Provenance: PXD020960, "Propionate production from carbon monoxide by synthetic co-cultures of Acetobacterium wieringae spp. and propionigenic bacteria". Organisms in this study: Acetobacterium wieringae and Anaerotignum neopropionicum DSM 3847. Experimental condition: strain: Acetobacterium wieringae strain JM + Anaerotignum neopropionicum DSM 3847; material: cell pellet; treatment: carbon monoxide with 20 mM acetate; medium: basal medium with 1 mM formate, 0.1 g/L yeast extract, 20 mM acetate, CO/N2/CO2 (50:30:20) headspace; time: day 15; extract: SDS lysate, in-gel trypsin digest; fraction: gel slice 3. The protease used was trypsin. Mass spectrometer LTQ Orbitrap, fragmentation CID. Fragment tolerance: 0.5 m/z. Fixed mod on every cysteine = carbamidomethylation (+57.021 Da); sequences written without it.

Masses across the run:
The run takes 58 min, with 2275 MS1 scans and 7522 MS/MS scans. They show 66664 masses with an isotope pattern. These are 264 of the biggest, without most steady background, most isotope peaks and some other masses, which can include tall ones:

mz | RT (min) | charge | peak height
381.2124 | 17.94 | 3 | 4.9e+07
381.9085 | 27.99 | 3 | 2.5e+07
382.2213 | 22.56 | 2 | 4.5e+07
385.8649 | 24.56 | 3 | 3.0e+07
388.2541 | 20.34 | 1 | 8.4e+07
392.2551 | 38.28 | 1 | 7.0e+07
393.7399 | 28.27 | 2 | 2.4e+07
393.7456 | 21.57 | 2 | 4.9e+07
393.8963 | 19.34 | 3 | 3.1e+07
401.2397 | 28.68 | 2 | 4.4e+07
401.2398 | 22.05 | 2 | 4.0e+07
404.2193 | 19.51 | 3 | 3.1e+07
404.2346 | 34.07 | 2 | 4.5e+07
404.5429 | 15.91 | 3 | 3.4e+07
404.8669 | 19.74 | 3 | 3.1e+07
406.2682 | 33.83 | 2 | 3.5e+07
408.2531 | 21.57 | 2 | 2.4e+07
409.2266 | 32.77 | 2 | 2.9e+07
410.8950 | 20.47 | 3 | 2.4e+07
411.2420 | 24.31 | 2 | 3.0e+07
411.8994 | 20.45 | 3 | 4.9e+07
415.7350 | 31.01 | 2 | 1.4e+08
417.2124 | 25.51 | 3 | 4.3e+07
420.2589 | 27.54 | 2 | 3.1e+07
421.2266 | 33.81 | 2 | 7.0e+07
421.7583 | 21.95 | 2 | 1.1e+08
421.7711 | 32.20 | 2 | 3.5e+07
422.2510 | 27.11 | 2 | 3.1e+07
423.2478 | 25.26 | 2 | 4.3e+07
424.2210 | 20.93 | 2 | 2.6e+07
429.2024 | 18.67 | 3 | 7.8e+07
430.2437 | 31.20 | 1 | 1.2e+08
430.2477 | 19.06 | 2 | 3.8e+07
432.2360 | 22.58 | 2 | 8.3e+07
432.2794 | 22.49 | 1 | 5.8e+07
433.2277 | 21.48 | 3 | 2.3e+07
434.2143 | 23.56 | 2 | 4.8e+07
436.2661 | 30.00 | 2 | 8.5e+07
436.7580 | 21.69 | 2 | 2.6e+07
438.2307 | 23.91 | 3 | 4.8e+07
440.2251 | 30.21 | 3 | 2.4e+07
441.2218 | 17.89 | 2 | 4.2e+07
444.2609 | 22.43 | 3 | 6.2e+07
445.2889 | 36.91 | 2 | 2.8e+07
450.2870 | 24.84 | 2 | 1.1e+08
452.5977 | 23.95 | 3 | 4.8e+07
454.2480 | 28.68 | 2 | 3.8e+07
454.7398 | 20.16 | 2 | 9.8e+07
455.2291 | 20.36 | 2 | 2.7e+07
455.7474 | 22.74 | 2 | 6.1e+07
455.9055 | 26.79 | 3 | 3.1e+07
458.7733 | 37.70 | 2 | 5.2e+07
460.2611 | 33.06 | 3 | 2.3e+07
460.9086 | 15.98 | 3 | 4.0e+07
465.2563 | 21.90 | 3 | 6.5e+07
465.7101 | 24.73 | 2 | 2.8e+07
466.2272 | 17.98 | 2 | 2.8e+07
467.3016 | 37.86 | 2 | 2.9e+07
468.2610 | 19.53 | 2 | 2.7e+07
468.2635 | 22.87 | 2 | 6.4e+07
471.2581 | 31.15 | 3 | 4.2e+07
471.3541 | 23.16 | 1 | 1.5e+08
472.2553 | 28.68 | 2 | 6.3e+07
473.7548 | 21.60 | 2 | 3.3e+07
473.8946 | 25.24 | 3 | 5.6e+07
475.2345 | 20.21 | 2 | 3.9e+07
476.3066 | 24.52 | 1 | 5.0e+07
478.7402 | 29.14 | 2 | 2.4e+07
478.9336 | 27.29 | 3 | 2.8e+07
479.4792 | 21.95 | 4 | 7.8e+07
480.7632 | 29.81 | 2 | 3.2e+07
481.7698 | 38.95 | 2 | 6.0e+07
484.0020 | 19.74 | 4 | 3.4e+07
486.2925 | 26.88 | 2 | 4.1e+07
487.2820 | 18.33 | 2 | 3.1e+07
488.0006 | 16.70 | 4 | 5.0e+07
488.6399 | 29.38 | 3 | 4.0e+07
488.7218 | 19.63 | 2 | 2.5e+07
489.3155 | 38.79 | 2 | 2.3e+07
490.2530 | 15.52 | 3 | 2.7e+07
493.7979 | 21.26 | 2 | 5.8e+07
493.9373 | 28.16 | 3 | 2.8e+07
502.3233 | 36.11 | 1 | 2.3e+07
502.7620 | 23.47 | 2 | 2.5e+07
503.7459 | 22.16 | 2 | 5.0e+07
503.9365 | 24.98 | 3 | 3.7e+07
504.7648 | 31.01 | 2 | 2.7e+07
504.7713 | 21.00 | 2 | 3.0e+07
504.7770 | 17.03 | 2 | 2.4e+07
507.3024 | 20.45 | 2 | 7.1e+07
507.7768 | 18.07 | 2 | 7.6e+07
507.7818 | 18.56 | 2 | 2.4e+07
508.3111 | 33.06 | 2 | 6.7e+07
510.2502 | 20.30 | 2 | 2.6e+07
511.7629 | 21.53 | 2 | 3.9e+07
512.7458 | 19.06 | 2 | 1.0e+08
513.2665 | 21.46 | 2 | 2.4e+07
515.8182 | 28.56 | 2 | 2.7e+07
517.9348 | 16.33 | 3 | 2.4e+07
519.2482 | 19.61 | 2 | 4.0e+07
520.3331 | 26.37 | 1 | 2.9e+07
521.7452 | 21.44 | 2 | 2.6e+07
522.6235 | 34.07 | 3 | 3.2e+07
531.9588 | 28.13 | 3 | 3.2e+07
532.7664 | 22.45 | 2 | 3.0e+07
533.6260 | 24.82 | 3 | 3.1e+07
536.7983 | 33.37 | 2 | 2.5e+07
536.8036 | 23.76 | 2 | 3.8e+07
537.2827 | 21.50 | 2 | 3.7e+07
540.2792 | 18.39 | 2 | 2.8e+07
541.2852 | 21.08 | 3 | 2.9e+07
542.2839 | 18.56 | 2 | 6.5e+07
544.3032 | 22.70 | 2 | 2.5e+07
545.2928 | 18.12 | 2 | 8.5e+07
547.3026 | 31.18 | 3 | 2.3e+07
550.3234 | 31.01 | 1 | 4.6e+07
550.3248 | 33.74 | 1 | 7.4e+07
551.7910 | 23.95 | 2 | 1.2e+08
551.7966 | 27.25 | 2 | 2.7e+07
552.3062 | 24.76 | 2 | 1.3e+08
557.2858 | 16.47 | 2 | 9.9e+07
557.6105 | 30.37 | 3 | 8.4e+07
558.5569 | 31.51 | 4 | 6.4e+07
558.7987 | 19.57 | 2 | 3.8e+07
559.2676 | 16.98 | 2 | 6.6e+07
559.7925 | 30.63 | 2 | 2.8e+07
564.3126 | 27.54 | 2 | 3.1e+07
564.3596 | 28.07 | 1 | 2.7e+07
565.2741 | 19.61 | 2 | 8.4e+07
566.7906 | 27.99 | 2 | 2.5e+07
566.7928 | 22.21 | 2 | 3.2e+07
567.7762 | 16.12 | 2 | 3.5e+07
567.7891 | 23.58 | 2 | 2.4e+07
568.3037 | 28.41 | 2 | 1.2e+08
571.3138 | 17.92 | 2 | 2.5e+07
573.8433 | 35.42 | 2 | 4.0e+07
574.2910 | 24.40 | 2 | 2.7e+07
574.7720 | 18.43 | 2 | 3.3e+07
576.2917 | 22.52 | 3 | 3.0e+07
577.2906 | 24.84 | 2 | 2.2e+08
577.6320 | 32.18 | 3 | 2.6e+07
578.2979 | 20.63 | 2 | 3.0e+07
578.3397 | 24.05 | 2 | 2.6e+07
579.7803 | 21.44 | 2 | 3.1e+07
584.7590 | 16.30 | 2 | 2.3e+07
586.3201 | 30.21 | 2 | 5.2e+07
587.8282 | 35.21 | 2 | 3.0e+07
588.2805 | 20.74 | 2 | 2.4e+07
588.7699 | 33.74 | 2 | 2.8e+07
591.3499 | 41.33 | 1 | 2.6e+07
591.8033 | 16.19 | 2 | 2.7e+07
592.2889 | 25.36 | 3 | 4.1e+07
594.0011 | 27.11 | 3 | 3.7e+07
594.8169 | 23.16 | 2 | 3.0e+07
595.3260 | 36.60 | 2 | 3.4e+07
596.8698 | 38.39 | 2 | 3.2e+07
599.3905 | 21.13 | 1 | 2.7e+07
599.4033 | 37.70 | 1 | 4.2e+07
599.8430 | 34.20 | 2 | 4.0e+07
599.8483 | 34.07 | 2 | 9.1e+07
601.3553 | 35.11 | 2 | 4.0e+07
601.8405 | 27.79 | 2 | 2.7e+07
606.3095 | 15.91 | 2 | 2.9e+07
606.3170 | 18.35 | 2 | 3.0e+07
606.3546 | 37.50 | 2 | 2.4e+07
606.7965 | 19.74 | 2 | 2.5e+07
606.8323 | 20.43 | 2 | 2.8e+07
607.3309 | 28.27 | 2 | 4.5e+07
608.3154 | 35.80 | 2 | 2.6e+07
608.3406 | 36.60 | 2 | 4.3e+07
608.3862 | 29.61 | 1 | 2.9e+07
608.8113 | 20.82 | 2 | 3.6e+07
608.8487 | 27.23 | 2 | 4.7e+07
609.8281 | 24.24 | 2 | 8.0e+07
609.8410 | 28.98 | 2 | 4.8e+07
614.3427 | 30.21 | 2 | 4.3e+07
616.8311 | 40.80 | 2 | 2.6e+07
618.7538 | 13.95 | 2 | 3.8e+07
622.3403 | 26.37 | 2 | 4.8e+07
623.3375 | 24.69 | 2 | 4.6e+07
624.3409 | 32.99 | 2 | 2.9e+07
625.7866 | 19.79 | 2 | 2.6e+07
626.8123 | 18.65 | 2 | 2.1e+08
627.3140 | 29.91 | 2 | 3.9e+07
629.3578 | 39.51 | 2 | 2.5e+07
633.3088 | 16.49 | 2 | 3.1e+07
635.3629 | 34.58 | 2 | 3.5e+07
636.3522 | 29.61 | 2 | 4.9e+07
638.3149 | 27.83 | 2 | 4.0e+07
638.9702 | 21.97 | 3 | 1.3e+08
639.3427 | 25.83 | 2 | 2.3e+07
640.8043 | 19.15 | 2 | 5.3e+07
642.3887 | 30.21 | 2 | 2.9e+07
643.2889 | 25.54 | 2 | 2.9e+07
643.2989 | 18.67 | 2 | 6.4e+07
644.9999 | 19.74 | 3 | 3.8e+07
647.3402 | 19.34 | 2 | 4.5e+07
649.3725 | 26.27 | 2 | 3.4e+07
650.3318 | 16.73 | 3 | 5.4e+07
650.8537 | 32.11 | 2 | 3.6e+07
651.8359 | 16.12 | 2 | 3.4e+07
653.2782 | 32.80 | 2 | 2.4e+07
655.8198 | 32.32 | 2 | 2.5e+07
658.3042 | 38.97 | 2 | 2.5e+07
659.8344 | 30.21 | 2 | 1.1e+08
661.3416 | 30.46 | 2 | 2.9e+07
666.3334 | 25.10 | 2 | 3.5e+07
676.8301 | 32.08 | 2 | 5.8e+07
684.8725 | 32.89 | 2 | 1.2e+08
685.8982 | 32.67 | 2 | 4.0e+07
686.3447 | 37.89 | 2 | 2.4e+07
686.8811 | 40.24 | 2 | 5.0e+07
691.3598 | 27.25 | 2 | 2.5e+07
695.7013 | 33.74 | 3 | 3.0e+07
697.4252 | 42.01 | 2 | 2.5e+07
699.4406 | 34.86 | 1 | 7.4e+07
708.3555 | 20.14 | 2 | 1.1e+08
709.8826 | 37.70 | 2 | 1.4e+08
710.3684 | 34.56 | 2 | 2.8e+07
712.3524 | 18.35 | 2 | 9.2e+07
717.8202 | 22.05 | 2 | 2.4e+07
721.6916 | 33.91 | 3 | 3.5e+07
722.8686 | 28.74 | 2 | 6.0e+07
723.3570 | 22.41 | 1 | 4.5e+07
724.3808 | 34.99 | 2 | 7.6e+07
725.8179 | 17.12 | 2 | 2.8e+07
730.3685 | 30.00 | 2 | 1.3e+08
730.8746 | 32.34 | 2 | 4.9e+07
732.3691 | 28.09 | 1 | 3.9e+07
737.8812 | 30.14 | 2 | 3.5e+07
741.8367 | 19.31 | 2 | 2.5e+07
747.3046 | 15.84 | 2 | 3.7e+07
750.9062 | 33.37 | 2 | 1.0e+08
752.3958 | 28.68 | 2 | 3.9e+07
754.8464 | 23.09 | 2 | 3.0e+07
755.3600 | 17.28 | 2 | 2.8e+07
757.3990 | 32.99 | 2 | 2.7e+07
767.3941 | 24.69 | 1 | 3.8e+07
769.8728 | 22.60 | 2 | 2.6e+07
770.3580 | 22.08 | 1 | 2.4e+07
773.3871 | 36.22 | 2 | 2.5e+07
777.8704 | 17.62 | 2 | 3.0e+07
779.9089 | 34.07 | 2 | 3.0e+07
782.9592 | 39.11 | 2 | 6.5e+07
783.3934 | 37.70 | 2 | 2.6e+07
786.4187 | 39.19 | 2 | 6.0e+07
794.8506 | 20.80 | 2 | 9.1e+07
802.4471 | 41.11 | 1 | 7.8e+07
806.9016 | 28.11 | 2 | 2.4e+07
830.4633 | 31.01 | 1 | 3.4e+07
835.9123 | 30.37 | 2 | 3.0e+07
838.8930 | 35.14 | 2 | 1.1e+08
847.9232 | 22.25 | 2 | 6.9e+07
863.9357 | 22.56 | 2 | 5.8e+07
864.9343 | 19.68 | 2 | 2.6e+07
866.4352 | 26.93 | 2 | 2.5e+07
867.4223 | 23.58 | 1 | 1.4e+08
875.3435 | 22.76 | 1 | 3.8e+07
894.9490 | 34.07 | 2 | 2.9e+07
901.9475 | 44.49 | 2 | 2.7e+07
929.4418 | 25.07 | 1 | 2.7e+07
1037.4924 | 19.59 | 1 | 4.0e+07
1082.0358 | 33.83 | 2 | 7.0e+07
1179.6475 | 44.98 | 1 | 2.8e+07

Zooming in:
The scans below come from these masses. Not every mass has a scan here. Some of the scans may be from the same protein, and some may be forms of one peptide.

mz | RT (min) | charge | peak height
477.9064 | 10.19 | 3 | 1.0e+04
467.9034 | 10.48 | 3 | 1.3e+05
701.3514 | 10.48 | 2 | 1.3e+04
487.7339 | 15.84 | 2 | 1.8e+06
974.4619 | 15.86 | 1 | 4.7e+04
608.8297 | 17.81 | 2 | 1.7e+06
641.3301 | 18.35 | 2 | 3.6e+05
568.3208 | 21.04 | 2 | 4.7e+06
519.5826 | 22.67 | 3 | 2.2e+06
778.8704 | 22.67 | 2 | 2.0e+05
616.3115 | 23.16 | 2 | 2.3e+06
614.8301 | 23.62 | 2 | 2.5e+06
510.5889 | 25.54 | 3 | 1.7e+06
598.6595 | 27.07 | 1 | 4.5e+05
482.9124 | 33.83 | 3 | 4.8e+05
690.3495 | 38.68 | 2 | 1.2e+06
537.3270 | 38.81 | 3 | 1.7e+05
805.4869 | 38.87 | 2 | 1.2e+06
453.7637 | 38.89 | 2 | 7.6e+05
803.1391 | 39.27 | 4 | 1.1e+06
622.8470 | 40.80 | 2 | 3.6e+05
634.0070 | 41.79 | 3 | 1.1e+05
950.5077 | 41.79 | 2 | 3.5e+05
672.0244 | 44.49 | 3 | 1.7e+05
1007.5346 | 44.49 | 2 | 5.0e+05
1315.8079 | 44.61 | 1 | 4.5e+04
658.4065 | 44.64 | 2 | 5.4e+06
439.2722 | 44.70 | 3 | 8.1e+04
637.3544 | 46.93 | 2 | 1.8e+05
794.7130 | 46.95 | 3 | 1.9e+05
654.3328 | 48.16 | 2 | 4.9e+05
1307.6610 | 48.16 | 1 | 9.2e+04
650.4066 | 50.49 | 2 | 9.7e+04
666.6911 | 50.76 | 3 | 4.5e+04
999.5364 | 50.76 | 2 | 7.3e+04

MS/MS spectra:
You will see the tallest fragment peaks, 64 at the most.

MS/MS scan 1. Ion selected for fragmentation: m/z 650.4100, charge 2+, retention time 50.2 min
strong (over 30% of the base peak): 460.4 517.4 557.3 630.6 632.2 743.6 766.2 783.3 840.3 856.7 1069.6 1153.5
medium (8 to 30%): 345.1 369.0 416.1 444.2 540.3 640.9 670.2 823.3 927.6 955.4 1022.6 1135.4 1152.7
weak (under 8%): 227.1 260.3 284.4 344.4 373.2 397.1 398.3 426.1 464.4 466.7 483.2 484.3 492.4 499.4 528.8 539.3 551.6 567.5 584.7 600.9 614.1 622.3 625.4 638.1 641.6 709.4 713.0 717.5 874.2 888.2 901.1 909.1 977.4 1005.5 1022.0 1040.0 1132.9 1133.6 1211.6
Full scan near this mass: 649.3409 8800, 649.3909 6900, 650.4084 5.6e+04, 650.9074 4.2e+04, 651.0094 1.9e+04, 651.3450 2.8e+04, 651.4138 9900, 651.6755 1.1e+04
Peak labels: 260.3 [y2], 373.2 [y3], 460.4 [y4], 517.4 [y5], 630.6 [y6], 743.6 [y7], 856.7 [y8], 955.4 [y9], 1069.6 [y10], 600.9 [y11 2+], 345.1 [b3], 444.2 [b4], 557.3 [b5], 670.2 [b6], 783.3 [b7], 840.3 [b8], 927.6 [b9], 1153.5 [b11], 499.4 [y5-H2O], 426.1 [b4-H2O], 539.3 [b5-H2O], 540.3 [b5-NH3], 823.3 [b8-NH3], 1022.6 [b10-H2O], 416.1 [a4]
ID: VMNVILLGSIIK
Certainty: firm, 99%

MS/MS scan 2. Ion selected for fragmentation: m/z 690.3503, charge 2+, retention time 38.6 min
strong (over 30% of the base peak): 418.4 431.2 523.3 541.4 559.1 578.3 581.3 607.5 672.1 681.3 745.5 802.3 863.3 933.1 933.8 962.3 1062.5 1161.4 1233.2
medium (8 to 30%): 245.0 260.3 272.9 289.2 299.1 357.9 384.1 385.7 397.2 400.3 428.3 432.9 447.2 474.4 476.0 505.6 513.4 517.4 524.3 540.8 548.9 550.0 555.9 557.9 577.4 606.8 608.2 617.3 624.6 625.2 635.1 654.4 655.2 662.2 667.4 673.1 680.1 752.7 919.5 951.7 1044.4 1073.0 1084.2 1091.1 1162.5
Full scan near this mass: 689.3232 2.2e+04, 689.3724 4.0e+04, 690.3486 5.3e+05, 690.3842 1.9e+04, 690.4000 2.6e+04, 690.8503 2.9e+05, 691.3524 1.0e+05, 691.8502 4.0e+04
Peak labels: 289.2 [y3], 418.4 [y4], 517.4 [y5], 745.5 [y7], 802.3 [y8], 933.1 [y9], 1062.5 [y10], 1161.4 [y11], 581.3 [y11 2+], 447.2 [b4], 578.3 [b5], 635.1 [b6], 863.3 [b8], 962.3 [b9], 1044.4 [y10-H2O], 617.3 [b6-H2O], 550.0 [a5], 681.3 [precursor-H2O 2+]
ID: AFVEMGDLVEAAK
Certainty: firm, 99%

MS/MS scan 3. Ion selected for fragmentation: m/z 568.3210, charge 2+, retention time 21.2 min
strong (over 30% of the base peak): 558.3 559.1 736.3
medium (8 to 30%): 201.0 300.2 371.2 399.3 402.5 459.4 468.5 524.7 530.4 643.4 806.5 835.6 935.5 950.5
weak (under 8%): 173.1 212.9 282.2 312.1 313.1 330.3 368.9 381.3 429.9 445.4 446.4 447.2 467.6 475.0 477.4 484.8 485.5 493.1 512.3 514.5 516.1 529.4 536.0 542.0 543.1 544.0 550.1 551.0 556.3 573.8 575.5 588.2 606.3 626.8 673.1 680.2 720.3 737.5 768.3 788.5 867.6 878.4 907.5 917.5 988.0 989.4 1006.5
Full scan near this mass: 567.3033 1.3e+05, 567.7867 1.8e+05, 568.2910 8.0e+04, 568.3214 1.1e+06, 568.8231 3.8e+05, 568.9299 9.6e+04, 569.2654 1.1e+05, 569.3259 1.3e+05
Peak labels: 402.5 [y4], 530.4 [y5], 643.4 [y6], 806.5 [y7], 935.5 [y8], 468.5 [y8 2+], 524.7 [y9 2+], 201.0 [b2], 330.3 [b3], 493.1 [b4], 606.3 [b5], 989.4 [b9], 512.3 [y5-H2O], 788.5 [y7-H2O], 917.5 [y8-H2O], 459.4 [y8-H2O 2+], 312.1 [b3-H2O], 588.2 [b5-H2O], 173.1 [a2], 559.1 [precursor-H2O 2+]
ID: SLEYLKPTGK
Certainty: firm, 99%

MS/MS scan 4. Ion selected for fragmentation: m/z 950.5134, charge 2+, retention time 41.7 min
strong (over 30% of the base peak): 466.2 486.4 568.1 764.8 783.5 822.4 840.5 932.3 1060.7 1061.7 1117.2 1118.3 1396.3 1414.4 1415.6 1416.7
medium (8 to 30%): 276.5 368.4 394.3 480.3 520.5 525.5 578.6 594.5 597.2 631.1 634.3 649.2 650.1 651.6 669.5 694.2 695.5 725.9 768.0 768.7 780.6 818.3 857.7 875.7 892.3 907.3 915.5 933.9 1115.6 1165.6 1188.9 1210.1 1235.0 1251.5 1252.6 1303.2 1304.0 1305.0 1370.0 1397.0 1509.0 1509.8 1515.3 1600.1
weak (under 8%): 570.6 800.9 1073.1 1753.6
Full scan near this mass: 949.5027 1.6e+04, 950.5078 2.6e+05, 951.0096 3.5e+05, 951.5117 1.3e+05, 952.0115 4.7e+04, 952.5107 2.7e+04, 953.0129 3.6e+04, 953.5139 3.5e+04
Peak labels: 486.4 [y4], 649.2 [y5], 892.3 [y7], 1060.7 [y9], 783.5 [b8], 840.5 [b9], 1251.5 [b13], 466.2 [b5-H2O], 1061.7 [y9 13C], 1252.6 [b13 13C]
ID: GIITVLDAGPAQDYPLEK
Certainty: firm, 99%

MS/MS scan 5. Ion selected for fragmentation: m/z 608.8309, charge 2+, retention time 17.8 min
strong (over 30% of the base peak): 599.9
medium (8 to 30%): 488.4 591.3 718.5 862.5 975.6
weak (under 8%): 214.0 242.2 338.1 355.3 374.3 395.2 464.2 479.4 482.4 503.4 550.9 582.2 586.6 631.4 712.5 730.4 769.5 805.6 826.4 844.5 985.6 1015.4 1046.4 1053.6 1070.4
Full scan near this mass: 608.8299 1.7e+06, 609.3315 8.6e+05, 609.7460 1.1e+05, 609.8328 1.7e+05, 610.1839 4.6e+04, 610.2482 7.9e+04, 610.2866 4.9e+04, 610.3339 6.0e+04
Peak labels: 374.3 [y3], 503.4 [y4], 631.4 [y5], 718.5 [y6], 805.6 [y7], 862.5 [y8], 975.6 [y9], 488.4 [y9 2+], 242.2 [b2], 355.3 [b3], 479.4 [y9-H2O 2+], 395.2 [b4-NH3], 1053.6 [b10-NH3], 599.9 [precursor-H2O 2+]
ID: QILGSSQEQVK
Certainty: firm, 99%

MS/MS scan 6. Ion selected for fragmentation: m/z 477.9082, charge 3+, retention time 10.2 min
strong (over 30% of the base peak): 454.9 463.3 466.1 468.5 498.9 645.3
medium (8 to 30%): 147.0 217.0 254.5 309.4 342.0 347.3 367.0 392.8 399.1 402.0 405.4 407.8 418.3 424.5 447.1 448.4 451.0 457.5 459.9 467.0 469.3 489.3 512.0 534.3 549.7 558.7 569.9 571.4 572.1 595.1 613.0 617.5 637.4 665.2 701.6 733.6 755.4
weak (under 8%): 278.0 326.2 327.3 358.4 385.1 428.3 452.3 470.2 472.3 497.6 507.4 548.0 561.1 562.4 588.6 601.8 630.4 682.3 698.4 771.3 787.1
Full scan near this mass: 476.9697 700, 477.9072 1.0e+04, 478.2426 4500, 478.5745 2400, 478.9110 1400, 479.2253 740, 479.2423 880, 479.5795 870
Peak labels: 147.0 [y1], 347.3 [y3], 418.3 [y4], 489.3 [y5], 617.5 [y6], 309.4 [y6 2+], 367.0 [y7 2+], 595.1 [y12 2+], 645.3 [y13 2+], 463.3 [b10-H2O 2+], 498.9 [b11-H2O 2+]
ID: AATDKAAADQAAAEK
Certainty: firm, 98%

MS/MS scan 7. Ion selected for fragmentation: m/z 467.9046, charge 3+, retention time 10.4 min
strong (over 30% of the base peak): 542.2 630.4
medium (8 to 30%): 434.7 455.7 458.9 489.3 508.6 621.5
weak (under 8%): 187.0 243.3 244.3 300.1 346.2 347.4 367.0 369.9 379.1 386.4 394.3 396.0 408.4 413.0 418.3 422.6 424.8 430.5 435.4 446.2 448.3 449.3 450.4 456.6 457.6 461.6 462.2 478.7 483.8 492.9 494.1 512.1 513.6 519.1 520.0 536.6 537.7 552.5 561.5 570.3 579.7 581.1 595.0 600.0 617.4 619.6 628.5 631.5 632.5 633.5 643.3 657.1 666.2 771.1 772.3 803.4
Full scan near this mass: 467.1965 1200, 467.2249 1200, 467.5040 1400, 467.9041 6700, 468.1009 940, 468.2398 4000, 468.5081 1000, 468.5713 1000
Peak labels: 347.4 [y3], 418.3 [y4], 489.3 [y5], 617.4 [y6], 803.4 [y8], 630.4 [y13 2+], 621.5 [y13-H2O 2+]
ID: AAADKAAADQAAAEK
Certainty: firm, 99%

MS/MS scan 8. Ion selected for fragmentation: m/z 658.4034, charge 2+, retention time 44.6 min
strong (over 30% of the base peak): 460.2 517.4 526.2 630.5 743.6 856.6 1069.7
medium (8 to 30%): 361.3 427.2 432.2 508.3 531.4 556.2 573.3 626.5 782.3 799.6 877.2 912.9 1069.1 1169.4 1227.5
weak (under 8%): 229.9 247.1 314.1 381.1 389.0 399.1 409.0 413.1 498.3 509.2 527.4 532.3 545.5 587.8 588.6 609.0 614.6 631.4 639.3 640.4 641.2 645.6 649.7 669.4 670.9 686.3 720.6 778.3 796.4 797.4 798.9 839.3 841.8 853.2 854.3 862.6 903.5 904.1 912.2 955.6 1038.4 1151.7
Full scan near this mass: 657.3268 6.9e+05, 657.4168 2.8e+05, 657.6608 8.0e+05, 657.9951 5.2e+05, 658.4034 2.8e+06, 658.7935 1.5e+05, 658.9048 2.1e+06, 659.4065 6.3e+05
Relative to scan 1, this peptide measures about 15.99 Da heavier. Recurring here: scan 1's y5, y6, y7, y9 and y10. Shifted by that mass, divided by the ion's charge: that scan's b3 to 361.3, b5 to 573.3, b6 to 686.3, b7 to 799.6, y11 2+ to 609.0.
Peak labels: 517.4 [y5], 630.5 [y6], 743.6 [y7], 955.6 [y9], 1069.7 [y10], 609.0 [y11 2+], 247.1 [b2], 361.3 [b3], 573.3 [b5], 686.3 [b6], 799.6 [b7], 556.2 [b5-NH3], 669.4 [b6-NH3], 782.3 [b7-NH3], 1151.7 [b11-H2O], 432.2 [a4], 460.2 [b4 or y4], 856.6 [y8 or b8], 631.4 [y6 13C]
ID: VM(+15.99)NVILLGSIIK
Certainty: firm, 99%

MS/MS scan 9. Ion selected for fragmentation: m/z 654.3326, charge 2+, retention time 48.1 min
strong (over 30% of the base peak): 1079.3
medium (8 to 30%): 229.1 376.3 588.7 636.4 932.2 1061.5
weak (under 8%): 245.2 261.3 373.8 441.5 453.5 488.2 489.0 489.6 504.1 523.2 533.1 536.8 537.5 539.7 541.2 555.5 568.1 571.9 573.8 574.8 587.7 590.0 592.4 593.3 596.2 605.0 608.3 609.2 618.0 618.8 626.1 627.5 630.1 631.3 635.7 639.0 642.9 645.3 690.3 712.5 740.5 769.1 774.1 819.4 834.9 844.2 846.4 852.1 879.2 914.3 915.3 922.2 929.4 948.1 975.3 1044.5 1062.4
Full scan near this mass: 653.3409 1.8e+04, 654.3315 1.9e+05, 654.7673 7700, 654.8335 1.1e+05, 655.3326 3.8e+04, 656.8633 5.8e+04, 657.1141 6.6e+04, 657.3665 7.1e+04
Peak labels: 229.1 [y2], 376.3 [y3], 489.0 [y4], 618.0 [y5], 948.1 [y8], 690.3 [b6], 932.2 [b8], 1079.3 [b9], 914.3 [b8-H2O], 915.3 [b8-NH3], 1061.5 [b9-H2O], 645.3 [precursor-H2O 2+]
ID: M(+15.99)IVNDTEIFPL
Certainty: firm, 99%

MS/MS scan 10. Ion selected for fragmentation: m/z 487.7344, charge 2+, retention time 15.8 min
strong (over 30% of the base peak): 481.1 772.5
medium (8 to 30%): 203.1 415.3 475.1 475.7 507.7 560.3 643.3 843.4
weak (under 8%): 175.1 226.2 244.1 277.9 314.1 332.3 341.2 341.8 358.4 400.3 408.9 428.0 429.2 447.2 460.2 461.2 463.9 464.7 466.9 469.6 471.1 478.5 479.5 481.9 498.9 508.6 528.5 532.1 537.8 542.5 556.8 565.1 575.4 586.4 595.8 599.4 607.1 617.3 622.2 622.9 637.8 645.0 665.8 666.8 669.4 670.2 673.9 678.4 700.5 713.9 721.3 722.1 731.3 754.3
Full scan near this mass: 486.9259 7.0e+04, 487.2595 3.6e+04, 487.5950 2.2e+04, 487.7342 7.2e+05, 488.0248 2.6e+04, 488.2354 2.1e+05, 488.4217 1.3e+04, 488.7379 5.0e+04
Peak labels: 244.1 [y2], 358.4 [y3], 415.3 [y4], 528.5 [y5], 643.3 [y6], 772.5 [y7], 843.4 [y8], 203.1 [b2], 332.3 [b3], 447.2 [b4], 560.3 [b5], 731.3 [b7], 314.1 [b3-H2O], 175.1 [a2]
ID: MAEDLGNPK
Certainty: firm, 99%

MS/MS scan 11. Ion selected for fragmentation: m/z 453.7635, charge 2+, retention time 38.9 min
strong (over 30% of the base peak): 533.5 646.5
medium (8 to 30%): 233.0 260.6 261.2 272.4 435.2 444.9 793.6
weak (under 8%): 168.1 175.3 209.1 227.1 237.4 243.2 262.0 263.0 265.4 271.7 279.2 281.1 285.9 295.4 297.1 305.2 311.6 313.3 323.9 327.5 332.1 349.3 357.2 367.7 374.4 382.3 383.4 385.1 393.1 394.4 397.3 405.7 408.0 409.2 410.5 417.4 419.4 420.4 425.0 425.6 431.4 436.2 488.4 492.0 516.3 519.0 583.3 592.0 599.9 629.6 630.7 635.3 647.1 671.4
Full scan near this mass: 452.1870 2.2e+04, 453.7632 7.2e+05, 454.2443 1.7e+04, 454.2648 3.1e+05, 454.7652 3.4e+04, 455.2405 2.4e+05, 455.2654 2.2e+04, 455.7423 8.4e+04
Peak labels: 175.3 [y1], 272.4 [y2], 419.4 [y3], 533.5 [y4], 646.5 [y5], 793.6 [y6], 261.2 [b2], 374.4 [b3], 635.3 [b5], 444.9 [precursor-H2O 2+], 420.4 [y3 13C]
ID: IFLNFPR
Certainty: firm, 99%

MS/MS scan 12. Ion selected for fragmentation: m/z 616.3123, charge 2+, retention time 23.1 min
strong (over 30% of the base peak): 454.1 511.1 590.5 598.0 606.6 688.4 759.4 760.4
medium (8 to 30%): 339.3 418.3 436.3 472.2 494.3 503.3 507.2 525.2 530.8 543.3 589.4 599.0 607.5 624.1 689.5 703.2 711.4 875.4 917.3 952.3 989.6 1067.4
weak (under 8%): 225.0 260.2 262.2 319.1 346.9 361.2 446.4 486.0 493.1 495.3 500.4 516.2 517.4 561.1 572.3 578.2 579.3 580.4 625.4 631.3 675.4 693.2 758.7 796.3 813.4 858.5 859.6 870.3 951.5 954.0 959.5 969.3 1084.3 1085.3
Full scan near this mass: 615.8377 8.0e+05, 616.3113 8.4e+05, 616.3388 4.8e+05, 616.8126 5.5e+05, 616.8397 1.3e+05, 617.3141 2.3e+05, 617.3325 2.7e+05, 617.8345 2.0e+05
Peak labels: 260.2 [y2], 446.4 [y4], 503.3 [y5], 590.5 [y6], 760.4 [y8], 875.4 [y9], 989.6 [y10], 472.2 [b4], 572.3 [y6-H2O], 858.5 [y9-NH3], 339.3 [b3-H2O], 454.1 [b4-H2O], 511.1 [b5-H2O], 625.4 [b6-NH3], 711.4 [b7-H2O], 859.6 [y9-NH3 13C]
ID: ELNDGLSGGEIK
Certainty: firm, 99%

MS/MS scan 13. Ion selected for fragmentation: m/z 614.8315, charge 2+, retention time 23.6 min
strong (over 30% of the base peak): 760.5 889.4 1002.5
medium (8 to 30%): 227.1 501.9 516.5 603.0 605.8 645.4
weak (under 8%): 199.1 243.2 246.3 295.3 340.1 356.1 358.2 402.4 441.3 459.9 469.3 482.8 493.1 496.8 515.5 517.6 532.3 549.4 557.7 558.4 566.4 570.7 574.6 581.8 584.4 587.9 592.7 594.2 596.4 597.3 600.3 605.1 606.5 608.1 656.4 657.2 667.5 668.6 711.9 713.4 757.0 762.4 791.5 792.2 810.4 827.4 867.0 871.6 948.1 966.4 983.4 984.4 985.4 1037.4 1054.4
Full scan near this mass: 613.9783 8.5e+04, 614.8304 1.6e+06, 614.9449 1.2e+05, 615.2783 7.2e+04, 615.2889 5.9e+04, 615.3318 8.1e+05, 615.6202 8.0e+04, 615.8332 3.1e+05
Peak labels: 246.3 [y2], 402.4 [y4], 516.5 [y5], 645.4 [y6], 760.5 [y7], 889.4 [y8], 1002.5 [y9], 501.9 [y9 2+], 558.4 [y10 2+], 227.1 [b2], 469.3 [b4], 584.4 [b5], 713.4 [b6], 827.4 [b7], 983.4 [b9], 1054.4 [b10], 966.4 [b9-NH3], 199.1 [a2], 605.8 [precursor-H2O 2+], 517.6 [y5 13C]
ID: IILEDENGVAR
Certainty: firm, 99%

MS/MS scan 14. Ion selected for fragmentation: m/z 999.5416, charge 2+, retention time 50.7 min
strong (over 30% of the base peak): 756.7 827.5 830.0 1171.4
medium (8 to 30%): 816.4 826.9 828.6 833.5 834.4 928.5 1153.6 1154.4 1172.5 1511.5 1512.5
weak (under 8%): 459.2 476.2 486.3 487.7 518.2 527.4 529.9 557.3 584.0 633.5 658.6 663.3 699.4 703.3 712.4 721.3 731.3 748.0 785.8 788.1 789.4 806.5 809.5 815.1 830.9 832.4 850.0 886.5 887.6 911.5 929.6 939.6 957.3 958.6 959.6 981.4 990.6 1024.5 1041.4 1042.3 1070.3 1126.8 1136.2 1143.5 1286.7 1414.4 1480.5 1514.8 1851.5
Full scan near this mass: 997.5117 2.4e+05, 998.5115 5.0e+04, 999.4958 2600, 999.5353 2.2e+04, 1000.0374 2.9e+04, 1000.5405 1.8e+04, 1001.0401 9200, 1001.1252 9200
Peak labels: 518.2 [y4], 827.5 [y7], 928.5 [y8], 1041.4 [y9], 1286.7 [y11], 1414.4 [y13], 1511.5 [y14], 756.7 [y14 2+], 830.0 [y15 2+], 886.5 [y16 2+], 957.3 [b9], 1070.3 [b10], 1171.4 [b11], 1024.5 [y9-NH3], 1153.6 [b11-H2O], 459.2 [a4], 1143.5 [a11], 990.6 [precursor-H2O 2+], 828.6 [y7 13C], 929.6 [y8 13C], 1042.3 [y9 13C], 1154.4 [b11-H2O 13C], 1512.5 [y14 13C]
ID: LIIFPGANMLTPPDELEK
Certainty: firm, 99%

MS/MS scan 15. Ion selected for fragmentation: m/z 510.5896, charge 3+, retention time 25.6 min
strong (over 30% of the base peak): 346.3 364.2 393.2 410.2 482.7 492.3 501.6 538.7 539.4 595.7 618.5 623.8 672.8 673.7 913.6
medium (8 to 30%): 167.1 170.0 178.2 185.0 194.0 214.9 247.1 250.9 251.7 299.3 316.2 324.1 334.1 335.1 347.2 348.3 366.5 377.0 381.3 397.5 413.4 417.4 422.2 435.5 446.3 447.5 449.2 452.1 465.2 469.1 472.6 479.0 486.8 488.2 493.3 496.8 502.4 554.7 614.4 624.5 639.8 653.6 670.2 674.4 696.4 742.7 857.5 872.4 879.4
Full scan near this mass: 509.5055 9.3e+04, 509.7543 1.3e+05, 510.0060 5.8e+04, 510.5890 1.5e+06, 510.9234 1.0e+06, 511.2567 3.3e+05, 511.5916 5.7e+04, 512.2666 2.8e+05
Peak labels: 335.1 [y2], 422.2 [y3], 913.6 [y8], 538.7 [y9 2+], 595.7 [y10 2+], 623.8 [y11 2+], 673.7 [y12 2+], 185.0 [b2], 393.2 [b8 2+], 554.7 [b11 2+], 167.1 [b2-H2O]
ID: ALVGIYPADHASCR
Certainty: good, 90%

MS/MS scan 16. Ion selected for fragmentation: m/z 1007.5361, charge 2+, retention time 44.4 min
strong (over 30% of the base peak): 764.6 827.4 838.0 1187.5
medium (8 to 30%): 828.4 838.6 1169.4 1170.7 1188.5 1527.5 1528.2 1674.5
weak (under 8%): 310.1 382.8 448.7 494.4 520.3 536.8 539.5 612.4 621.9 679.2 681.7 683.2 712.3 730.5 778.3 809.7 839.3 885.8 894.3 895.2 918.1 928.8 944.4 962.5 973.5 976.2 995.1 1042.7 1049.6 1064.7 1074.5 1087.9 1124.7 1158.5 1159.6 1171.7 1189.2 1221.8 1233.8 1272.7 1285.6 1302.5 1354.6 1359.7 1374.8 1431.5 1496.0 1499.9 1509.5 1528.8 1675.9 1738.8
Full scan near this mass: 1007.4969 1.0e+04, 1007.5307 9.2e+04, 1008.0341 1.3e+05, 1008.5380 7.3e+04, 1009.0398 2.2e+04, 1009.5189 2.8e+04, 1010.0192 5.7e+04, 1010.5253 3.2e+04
Compared with scan 14, this peptide measures about 15.99 Da heavier. Recurring here: that scan's y7. Shifted by that mass, divided by the ion's charge: that scan's b9 to 973.5, b11 to 1187.5, y11 to 1302.5, y14 to 1527.5, y14 2+ to 764.6.
Peak labels: 827.4 [y7], 1302.5 [y11], 1527.5 [y14], 764.6 [y14 2+], 1674.5 [y15], 838.0 [y15 2+], 973.5 [b9], 1187.5 [b11], 1738.8 [b16], 1285.6 [y11-NH3], 1169.4 [b11-H2O], 1170.7 [b11-NH3 or y10-H2O], 828.4 [y7 13C]
ID: LIIFPGANM(+15.99)LTPPDELEK
Certainty: firm, 99%

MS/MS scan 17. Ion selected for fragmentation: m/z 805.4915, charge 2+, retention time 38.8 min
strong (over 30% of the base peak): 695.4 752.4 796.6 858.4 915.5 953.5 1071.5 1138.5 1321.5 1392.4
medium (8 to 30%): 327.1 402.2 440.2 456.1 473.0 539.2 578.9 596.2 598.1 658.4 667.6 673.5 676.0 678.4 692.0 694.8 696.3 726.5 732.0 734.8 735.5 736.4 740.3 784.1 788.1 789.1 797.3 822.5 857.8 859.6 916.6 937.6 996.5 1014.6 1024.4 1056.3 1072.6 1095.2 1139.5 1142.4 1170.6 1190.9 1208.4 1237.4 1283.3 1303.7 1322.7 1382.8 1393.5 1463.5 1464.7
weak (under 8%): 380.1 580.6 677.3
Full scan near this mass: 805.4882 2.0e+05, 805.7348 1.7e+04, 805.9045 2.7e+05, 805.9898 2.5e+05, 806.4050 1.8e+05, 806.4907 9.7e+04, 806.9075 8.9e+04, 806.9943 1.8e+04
Peak labels: 402.2 [y4], 673.5 [y7], 858.4 [y9], 915.5 [y10], 1014.6 [y11], 1071.5 [y12], 1170.6 [y13], 1382.8 [y15], 692.0 [y15 2+], 327.1 [b3], 440.2 [b4], 539.2 [b5], 596.2 [b6], 695.4 [b7], 752.4 [b8], 937.6 [b10], 1208.4 [b13], 1321.5 [b14], 1392.4 [b15], 996.5 [y11-H2O], 677.3 [b7-H2O], 678.4 [b7-NH3], 1303.7 [b14-H2O], 796.6 [precursor-H2O 2+], 696.3 [b7 13C], 859.6 [y9 13C], 916.6 [y10 13C], 1072.6 [y12 13C], 1393.5 [b15 13C]
ID: NIVLVGVGGQGTILAAK
Certainty: firm, 99%

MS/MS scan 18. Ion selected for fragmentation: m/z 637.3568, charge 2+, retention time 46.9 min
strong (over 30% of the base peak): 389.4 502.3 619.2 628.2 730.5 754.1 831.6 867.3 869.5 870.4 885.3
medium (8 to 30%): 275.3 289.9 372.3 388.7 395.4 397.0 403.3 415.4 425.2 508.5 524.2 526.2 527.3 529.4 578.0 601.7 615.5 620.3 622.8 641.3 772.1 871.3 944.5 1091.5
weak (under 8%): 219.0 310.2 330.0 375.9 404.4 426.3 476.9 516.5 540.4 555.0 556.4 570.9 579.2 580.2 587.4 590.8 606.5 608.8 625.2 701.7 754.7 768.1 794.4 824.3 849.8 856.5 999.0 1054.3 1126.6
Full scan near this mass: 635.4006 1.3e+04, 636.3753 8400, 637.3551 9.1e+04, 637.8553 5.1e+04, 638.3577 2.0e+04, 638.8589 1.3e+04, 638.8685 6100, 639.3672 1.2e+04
Peak labels: 275.3 [y2], 389.4 [y3], 502.3 [y4], 615.5 [y5], 730.5 [y6], 831.6 [y7], 944.5 [y8], 529.4 [y9 2+], 372.3 [y3-NH3], 1126.6 [y10-H2O], 425.2 [b4-H2O], 526.2 [b5-H2O], 641.3 [b6-H2O], 415.4 [a4], 516.5 [a5], 628.2 [precursor-H2O 2+], 426.3 [b4-H2O 13C], 527.3 [b5-H2O 13C]
ID: ESLLTDILNQK
Certainty: firm, 99%

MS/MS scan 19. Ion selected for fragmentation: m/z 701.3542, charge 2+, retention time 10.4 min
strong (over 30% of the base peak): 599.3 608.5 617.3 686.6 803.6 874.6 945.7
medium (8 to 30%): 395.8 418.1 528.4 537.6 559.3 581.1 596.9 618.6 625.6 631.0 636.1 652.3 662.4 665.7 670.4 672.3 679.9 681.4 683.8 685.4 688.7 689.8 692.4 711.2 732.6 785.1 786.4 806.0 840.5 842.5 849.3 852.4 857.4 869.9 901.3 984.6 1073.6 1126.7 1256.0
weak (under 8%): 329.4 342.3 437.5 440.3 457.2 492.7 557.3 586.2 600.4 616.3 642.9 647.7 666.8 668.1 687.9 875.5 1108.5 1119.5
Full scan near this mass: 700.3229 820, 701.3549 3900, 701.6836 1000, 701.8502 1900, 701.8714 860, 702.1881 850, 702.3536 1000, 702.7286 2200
Peak labels: 617.3 [y6], 732.6 [y7], 803.6 [y8], 874.6 [y9], 945.7 [y10], 1073.6 [y11], 537.6 [y11 2+], 528.4 [b6], 599.3 [b7], 670.4 [b8], 984.6 [b11], 1126.7 [b13], 786.4 [y8-NH3], 440.3 [b5-NH3], 652.3 [b8-H2O], 1108.5 [b13-H2O], 692.4 [precursor-H2O 2+], 875.5 [y9 13C]
ID: AAADKAAADQAAAEK
Certainty: firm, 99%

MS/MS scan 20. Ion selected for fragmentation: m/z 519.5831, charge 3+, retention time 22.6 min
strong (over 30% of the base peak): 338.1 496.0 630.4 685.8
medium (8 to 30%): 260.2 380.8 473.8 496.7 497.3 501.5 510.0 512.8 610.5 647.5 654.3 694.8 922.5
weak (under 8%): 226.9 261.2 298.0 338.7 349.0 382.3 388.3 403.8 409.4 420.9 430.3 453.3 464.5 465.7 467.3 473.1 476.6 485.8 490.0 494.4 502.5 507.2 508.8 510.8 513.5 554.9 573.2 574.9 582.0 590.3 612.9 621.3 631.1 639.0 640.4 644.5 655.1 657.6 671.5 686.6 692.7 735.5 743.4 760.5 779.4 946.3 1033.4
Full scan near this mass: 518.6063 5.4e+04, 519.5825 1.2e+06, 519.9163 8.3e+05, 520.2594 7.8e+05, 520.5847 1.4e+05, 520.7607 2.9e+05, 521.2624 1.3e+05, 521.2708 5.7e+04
Peak labels: 338.1 [y2], 453.3 [y3], 590.3 [y4], 647.5 [y5], 760.5 [y6], 380.8 [y6 2+], 430.3 [y7 2+], 473.8 [y8 2+], 582.0 [y10 2+], 630.4 [y11 2+], 694.8 [y12 2+], 496.0 [y13 3+], 610.5 [b12 2+], 685.8 [y12-H2O 2+]
ID: APEPSESVLGHDYR
Certainty: firm, 99%

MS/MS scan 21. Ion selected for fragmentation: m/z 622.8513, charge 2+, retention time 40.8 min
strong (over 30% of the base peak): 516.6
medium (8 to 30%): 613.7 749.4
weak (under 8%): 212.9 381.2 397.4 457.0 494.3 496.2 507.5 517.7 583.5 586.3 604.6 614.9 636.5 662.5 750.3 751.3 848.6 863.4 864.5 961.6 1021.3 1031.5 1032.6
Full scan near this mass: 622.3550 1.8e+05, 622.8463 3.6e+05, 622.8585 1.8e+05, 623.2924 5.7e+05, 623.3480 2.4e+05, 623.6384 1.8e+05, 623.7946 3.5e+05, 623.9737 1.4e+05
Peak labels: 749.4 [y7], 397.4 [b4], 583.5 [b6], 613.7 [precursor-H2O 2+], 750.3 [y7 13C]
ID: GLILVSPEGFGR
Certainty: fair, 70%
Close rivals: something unlisted (speculative, 30%)

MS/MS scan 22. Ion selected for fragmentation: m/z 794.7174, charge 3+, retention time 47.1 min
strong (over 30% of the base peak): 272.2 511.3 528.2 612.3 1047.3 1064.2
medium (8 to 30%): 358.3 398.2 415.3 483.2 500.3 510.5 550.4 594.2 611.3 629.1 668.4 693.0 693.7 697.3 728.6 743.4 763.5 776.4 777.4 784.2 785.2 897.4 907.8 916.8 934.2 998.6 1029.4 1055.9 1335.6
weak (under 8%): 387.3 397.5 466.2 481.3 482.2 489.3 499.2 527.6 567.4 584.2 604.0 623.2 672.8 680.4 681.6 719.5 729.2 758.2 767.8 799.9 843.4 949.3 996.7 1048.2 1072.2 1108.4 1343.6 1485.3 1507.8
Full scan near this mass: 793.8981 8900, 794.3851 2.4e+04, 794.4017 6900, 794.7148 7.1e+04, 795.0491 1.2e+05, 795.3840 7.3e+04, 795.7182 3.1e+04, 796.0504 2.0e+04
Peak labels: -
ID: no confident match

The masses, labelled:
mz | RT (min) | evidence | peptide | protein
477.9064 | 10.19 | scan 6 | AATDKAAADQAAAEK | Uncharacterized protein (A0A5D0WQP5)
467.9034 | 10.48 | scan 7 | AAADKAAADQAAAEK | Uncharacterized protein (A0A5D0WQP5)
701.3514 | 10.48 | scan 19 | AAADKAAADQAAAEK | Uncharacterized protein (A0A5D0WQP5)
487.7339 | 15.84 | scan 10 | MAEDLGNPK | Indolepyruvate oxidoreductase subunit beta (A0A5D0WSA6)
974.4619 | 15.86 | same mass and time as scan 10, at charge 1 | MAEDLGNPK | Indolepyruvate oxidoreductase subunit beta (A0A5D0WSA6)
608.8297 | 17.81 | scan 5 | QILGSSQEQVK | Uncharacterized protein (A0A5D0WQP5)
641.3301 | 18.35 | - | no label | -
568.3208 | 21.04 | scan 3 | SLEYLKPTGK | Indolepyruvate oxidoreductase subunit beta (A0A5D0WSA6)
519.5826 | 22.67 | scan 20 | APEPSESVLGHDYR | rbsK
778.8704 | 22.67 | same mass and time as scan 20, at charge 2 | APEPSESVLGHDYR | rbsK
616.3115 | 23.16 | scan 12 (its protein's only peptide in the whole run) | ELNDGLSGGEIK | sufC (rests on one peptide)
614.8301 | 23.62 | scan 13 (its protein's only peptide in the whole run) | IILEDENGVAR | DUF1292 domain-containing protein (A0A5D0WU81) (rests on one peptide)
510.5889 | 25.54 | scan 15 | ALVGIYPADHASCR | rbsK
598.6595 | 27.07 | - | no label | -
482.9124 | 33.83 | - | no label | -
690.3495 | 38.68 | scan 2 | AFVEMGDLVEAAK | rbsK
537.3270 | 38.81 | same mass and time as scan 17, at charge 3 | NIVLVGVGGQGTILAAK | Indolepyruvate oxidoreductase subunit beta (A0A5D0WSA6)
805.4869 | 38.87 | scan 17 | NIVLVGVGGQGTILAAK | Indolepyruvate oxidoreductase subunit beta (A0A5D0WSA6)
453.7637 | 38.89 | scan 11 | IFLNFPR | ABC transporter ATP-binding protein (A0A1F2PH70)
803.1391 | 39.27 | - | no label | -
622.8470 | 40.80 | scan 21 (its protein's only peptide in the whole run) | GLILVSPEGFGR (uncertain) | 2-hydroxy-6-oxo-6-(2'-aminophenyl)hexa-2, 4-dienoic acid hydrolase (A0A136WI62), if the peptide is right (rests on one peptide)
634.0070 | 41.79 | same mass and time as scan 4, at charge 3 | GIITVLDAGPAQDYPLEK | rbsK
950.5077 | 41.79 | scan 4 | GIITVLDAGPAQDYPLEK | rbsK
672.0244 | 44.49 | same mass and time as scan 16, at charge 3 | LIIFPGANM(+15.99)LTPPDELEK | rbsK
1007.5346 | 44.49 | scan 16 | LIIFPGANM(+15.99)LTPPDELEK | rbsK
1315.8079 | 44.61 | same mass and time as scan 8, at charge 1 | VM(+15.99)NVILLGSIIK | Indolepyruvate oxidoreductase subunit beta (A0A5D0WSA6)
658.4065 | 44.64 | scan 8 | VM(+15.99)NVILLGSIIK | Indolepyruvate oxidoreductase subunit beta (A0A5D0WSA6)
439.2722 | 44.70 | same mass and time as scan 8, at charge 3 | VM(+15.99)NVILLGSIIK | Indolepyruvate oxidoreductase subunit beta (A0A5D0WSA6)
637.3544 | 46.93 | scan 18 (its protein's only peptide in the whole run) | ESLLTDILNQK | Mycothiol acetyltransferase (A0A136WG37) (rests on one peptide)
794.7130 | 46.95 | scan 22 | no label | -
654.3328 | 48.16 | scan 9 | M(+15.99)IVNDTEIFPL | Indolepyruvate oxidoreductase subunit beta (A0A5D0WSA6)
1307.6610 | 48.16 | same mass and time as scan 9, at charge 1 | M(+15.99)IVNDTEIFPL | Indolepyruvate oxidoreductase subunit beta (A0A5D0WSA6)
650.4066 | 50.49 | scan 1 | VMNVILLGSIIK | Indolepyruvate oxidoreductase subunit beta (A0A5D0WSA6)
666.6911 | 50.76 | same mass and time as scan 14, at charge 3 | LIIFPGANMLTPPDELEK | rbsK
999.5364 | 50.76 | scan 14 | LIIFPGANMLTPPDELEK | rbsK

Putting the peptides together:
- Scans 1, 3, 8, 9, 10 and 17: 5 peptides of Indolepyruvate oxidoreductase subunit beta (FXB42_05555, A0A5D0WSA6, Acetobacterium wieringae). These scans cover residues 5-21, 83-103 and 134-154 of its 190 residues.
- Scans 2, 4, 14, 15, 16 and 20: 5 peptides of Deoxyribokinase (rbsK, A0A1F2PL08, Acetobacterium wieringae). These scans cover residues 22-35, 108-125, 156-173, 189-202 and 261-273 of its 306 residues.
- Scans 5, 6, 7 and 19: 3 peptides of Uncharacterized protein (FXB42_06715, A0A5D0WQP5, Acetobacterium wieringae). These scans cover residues 162-191 and 201-211 of its 312 residues.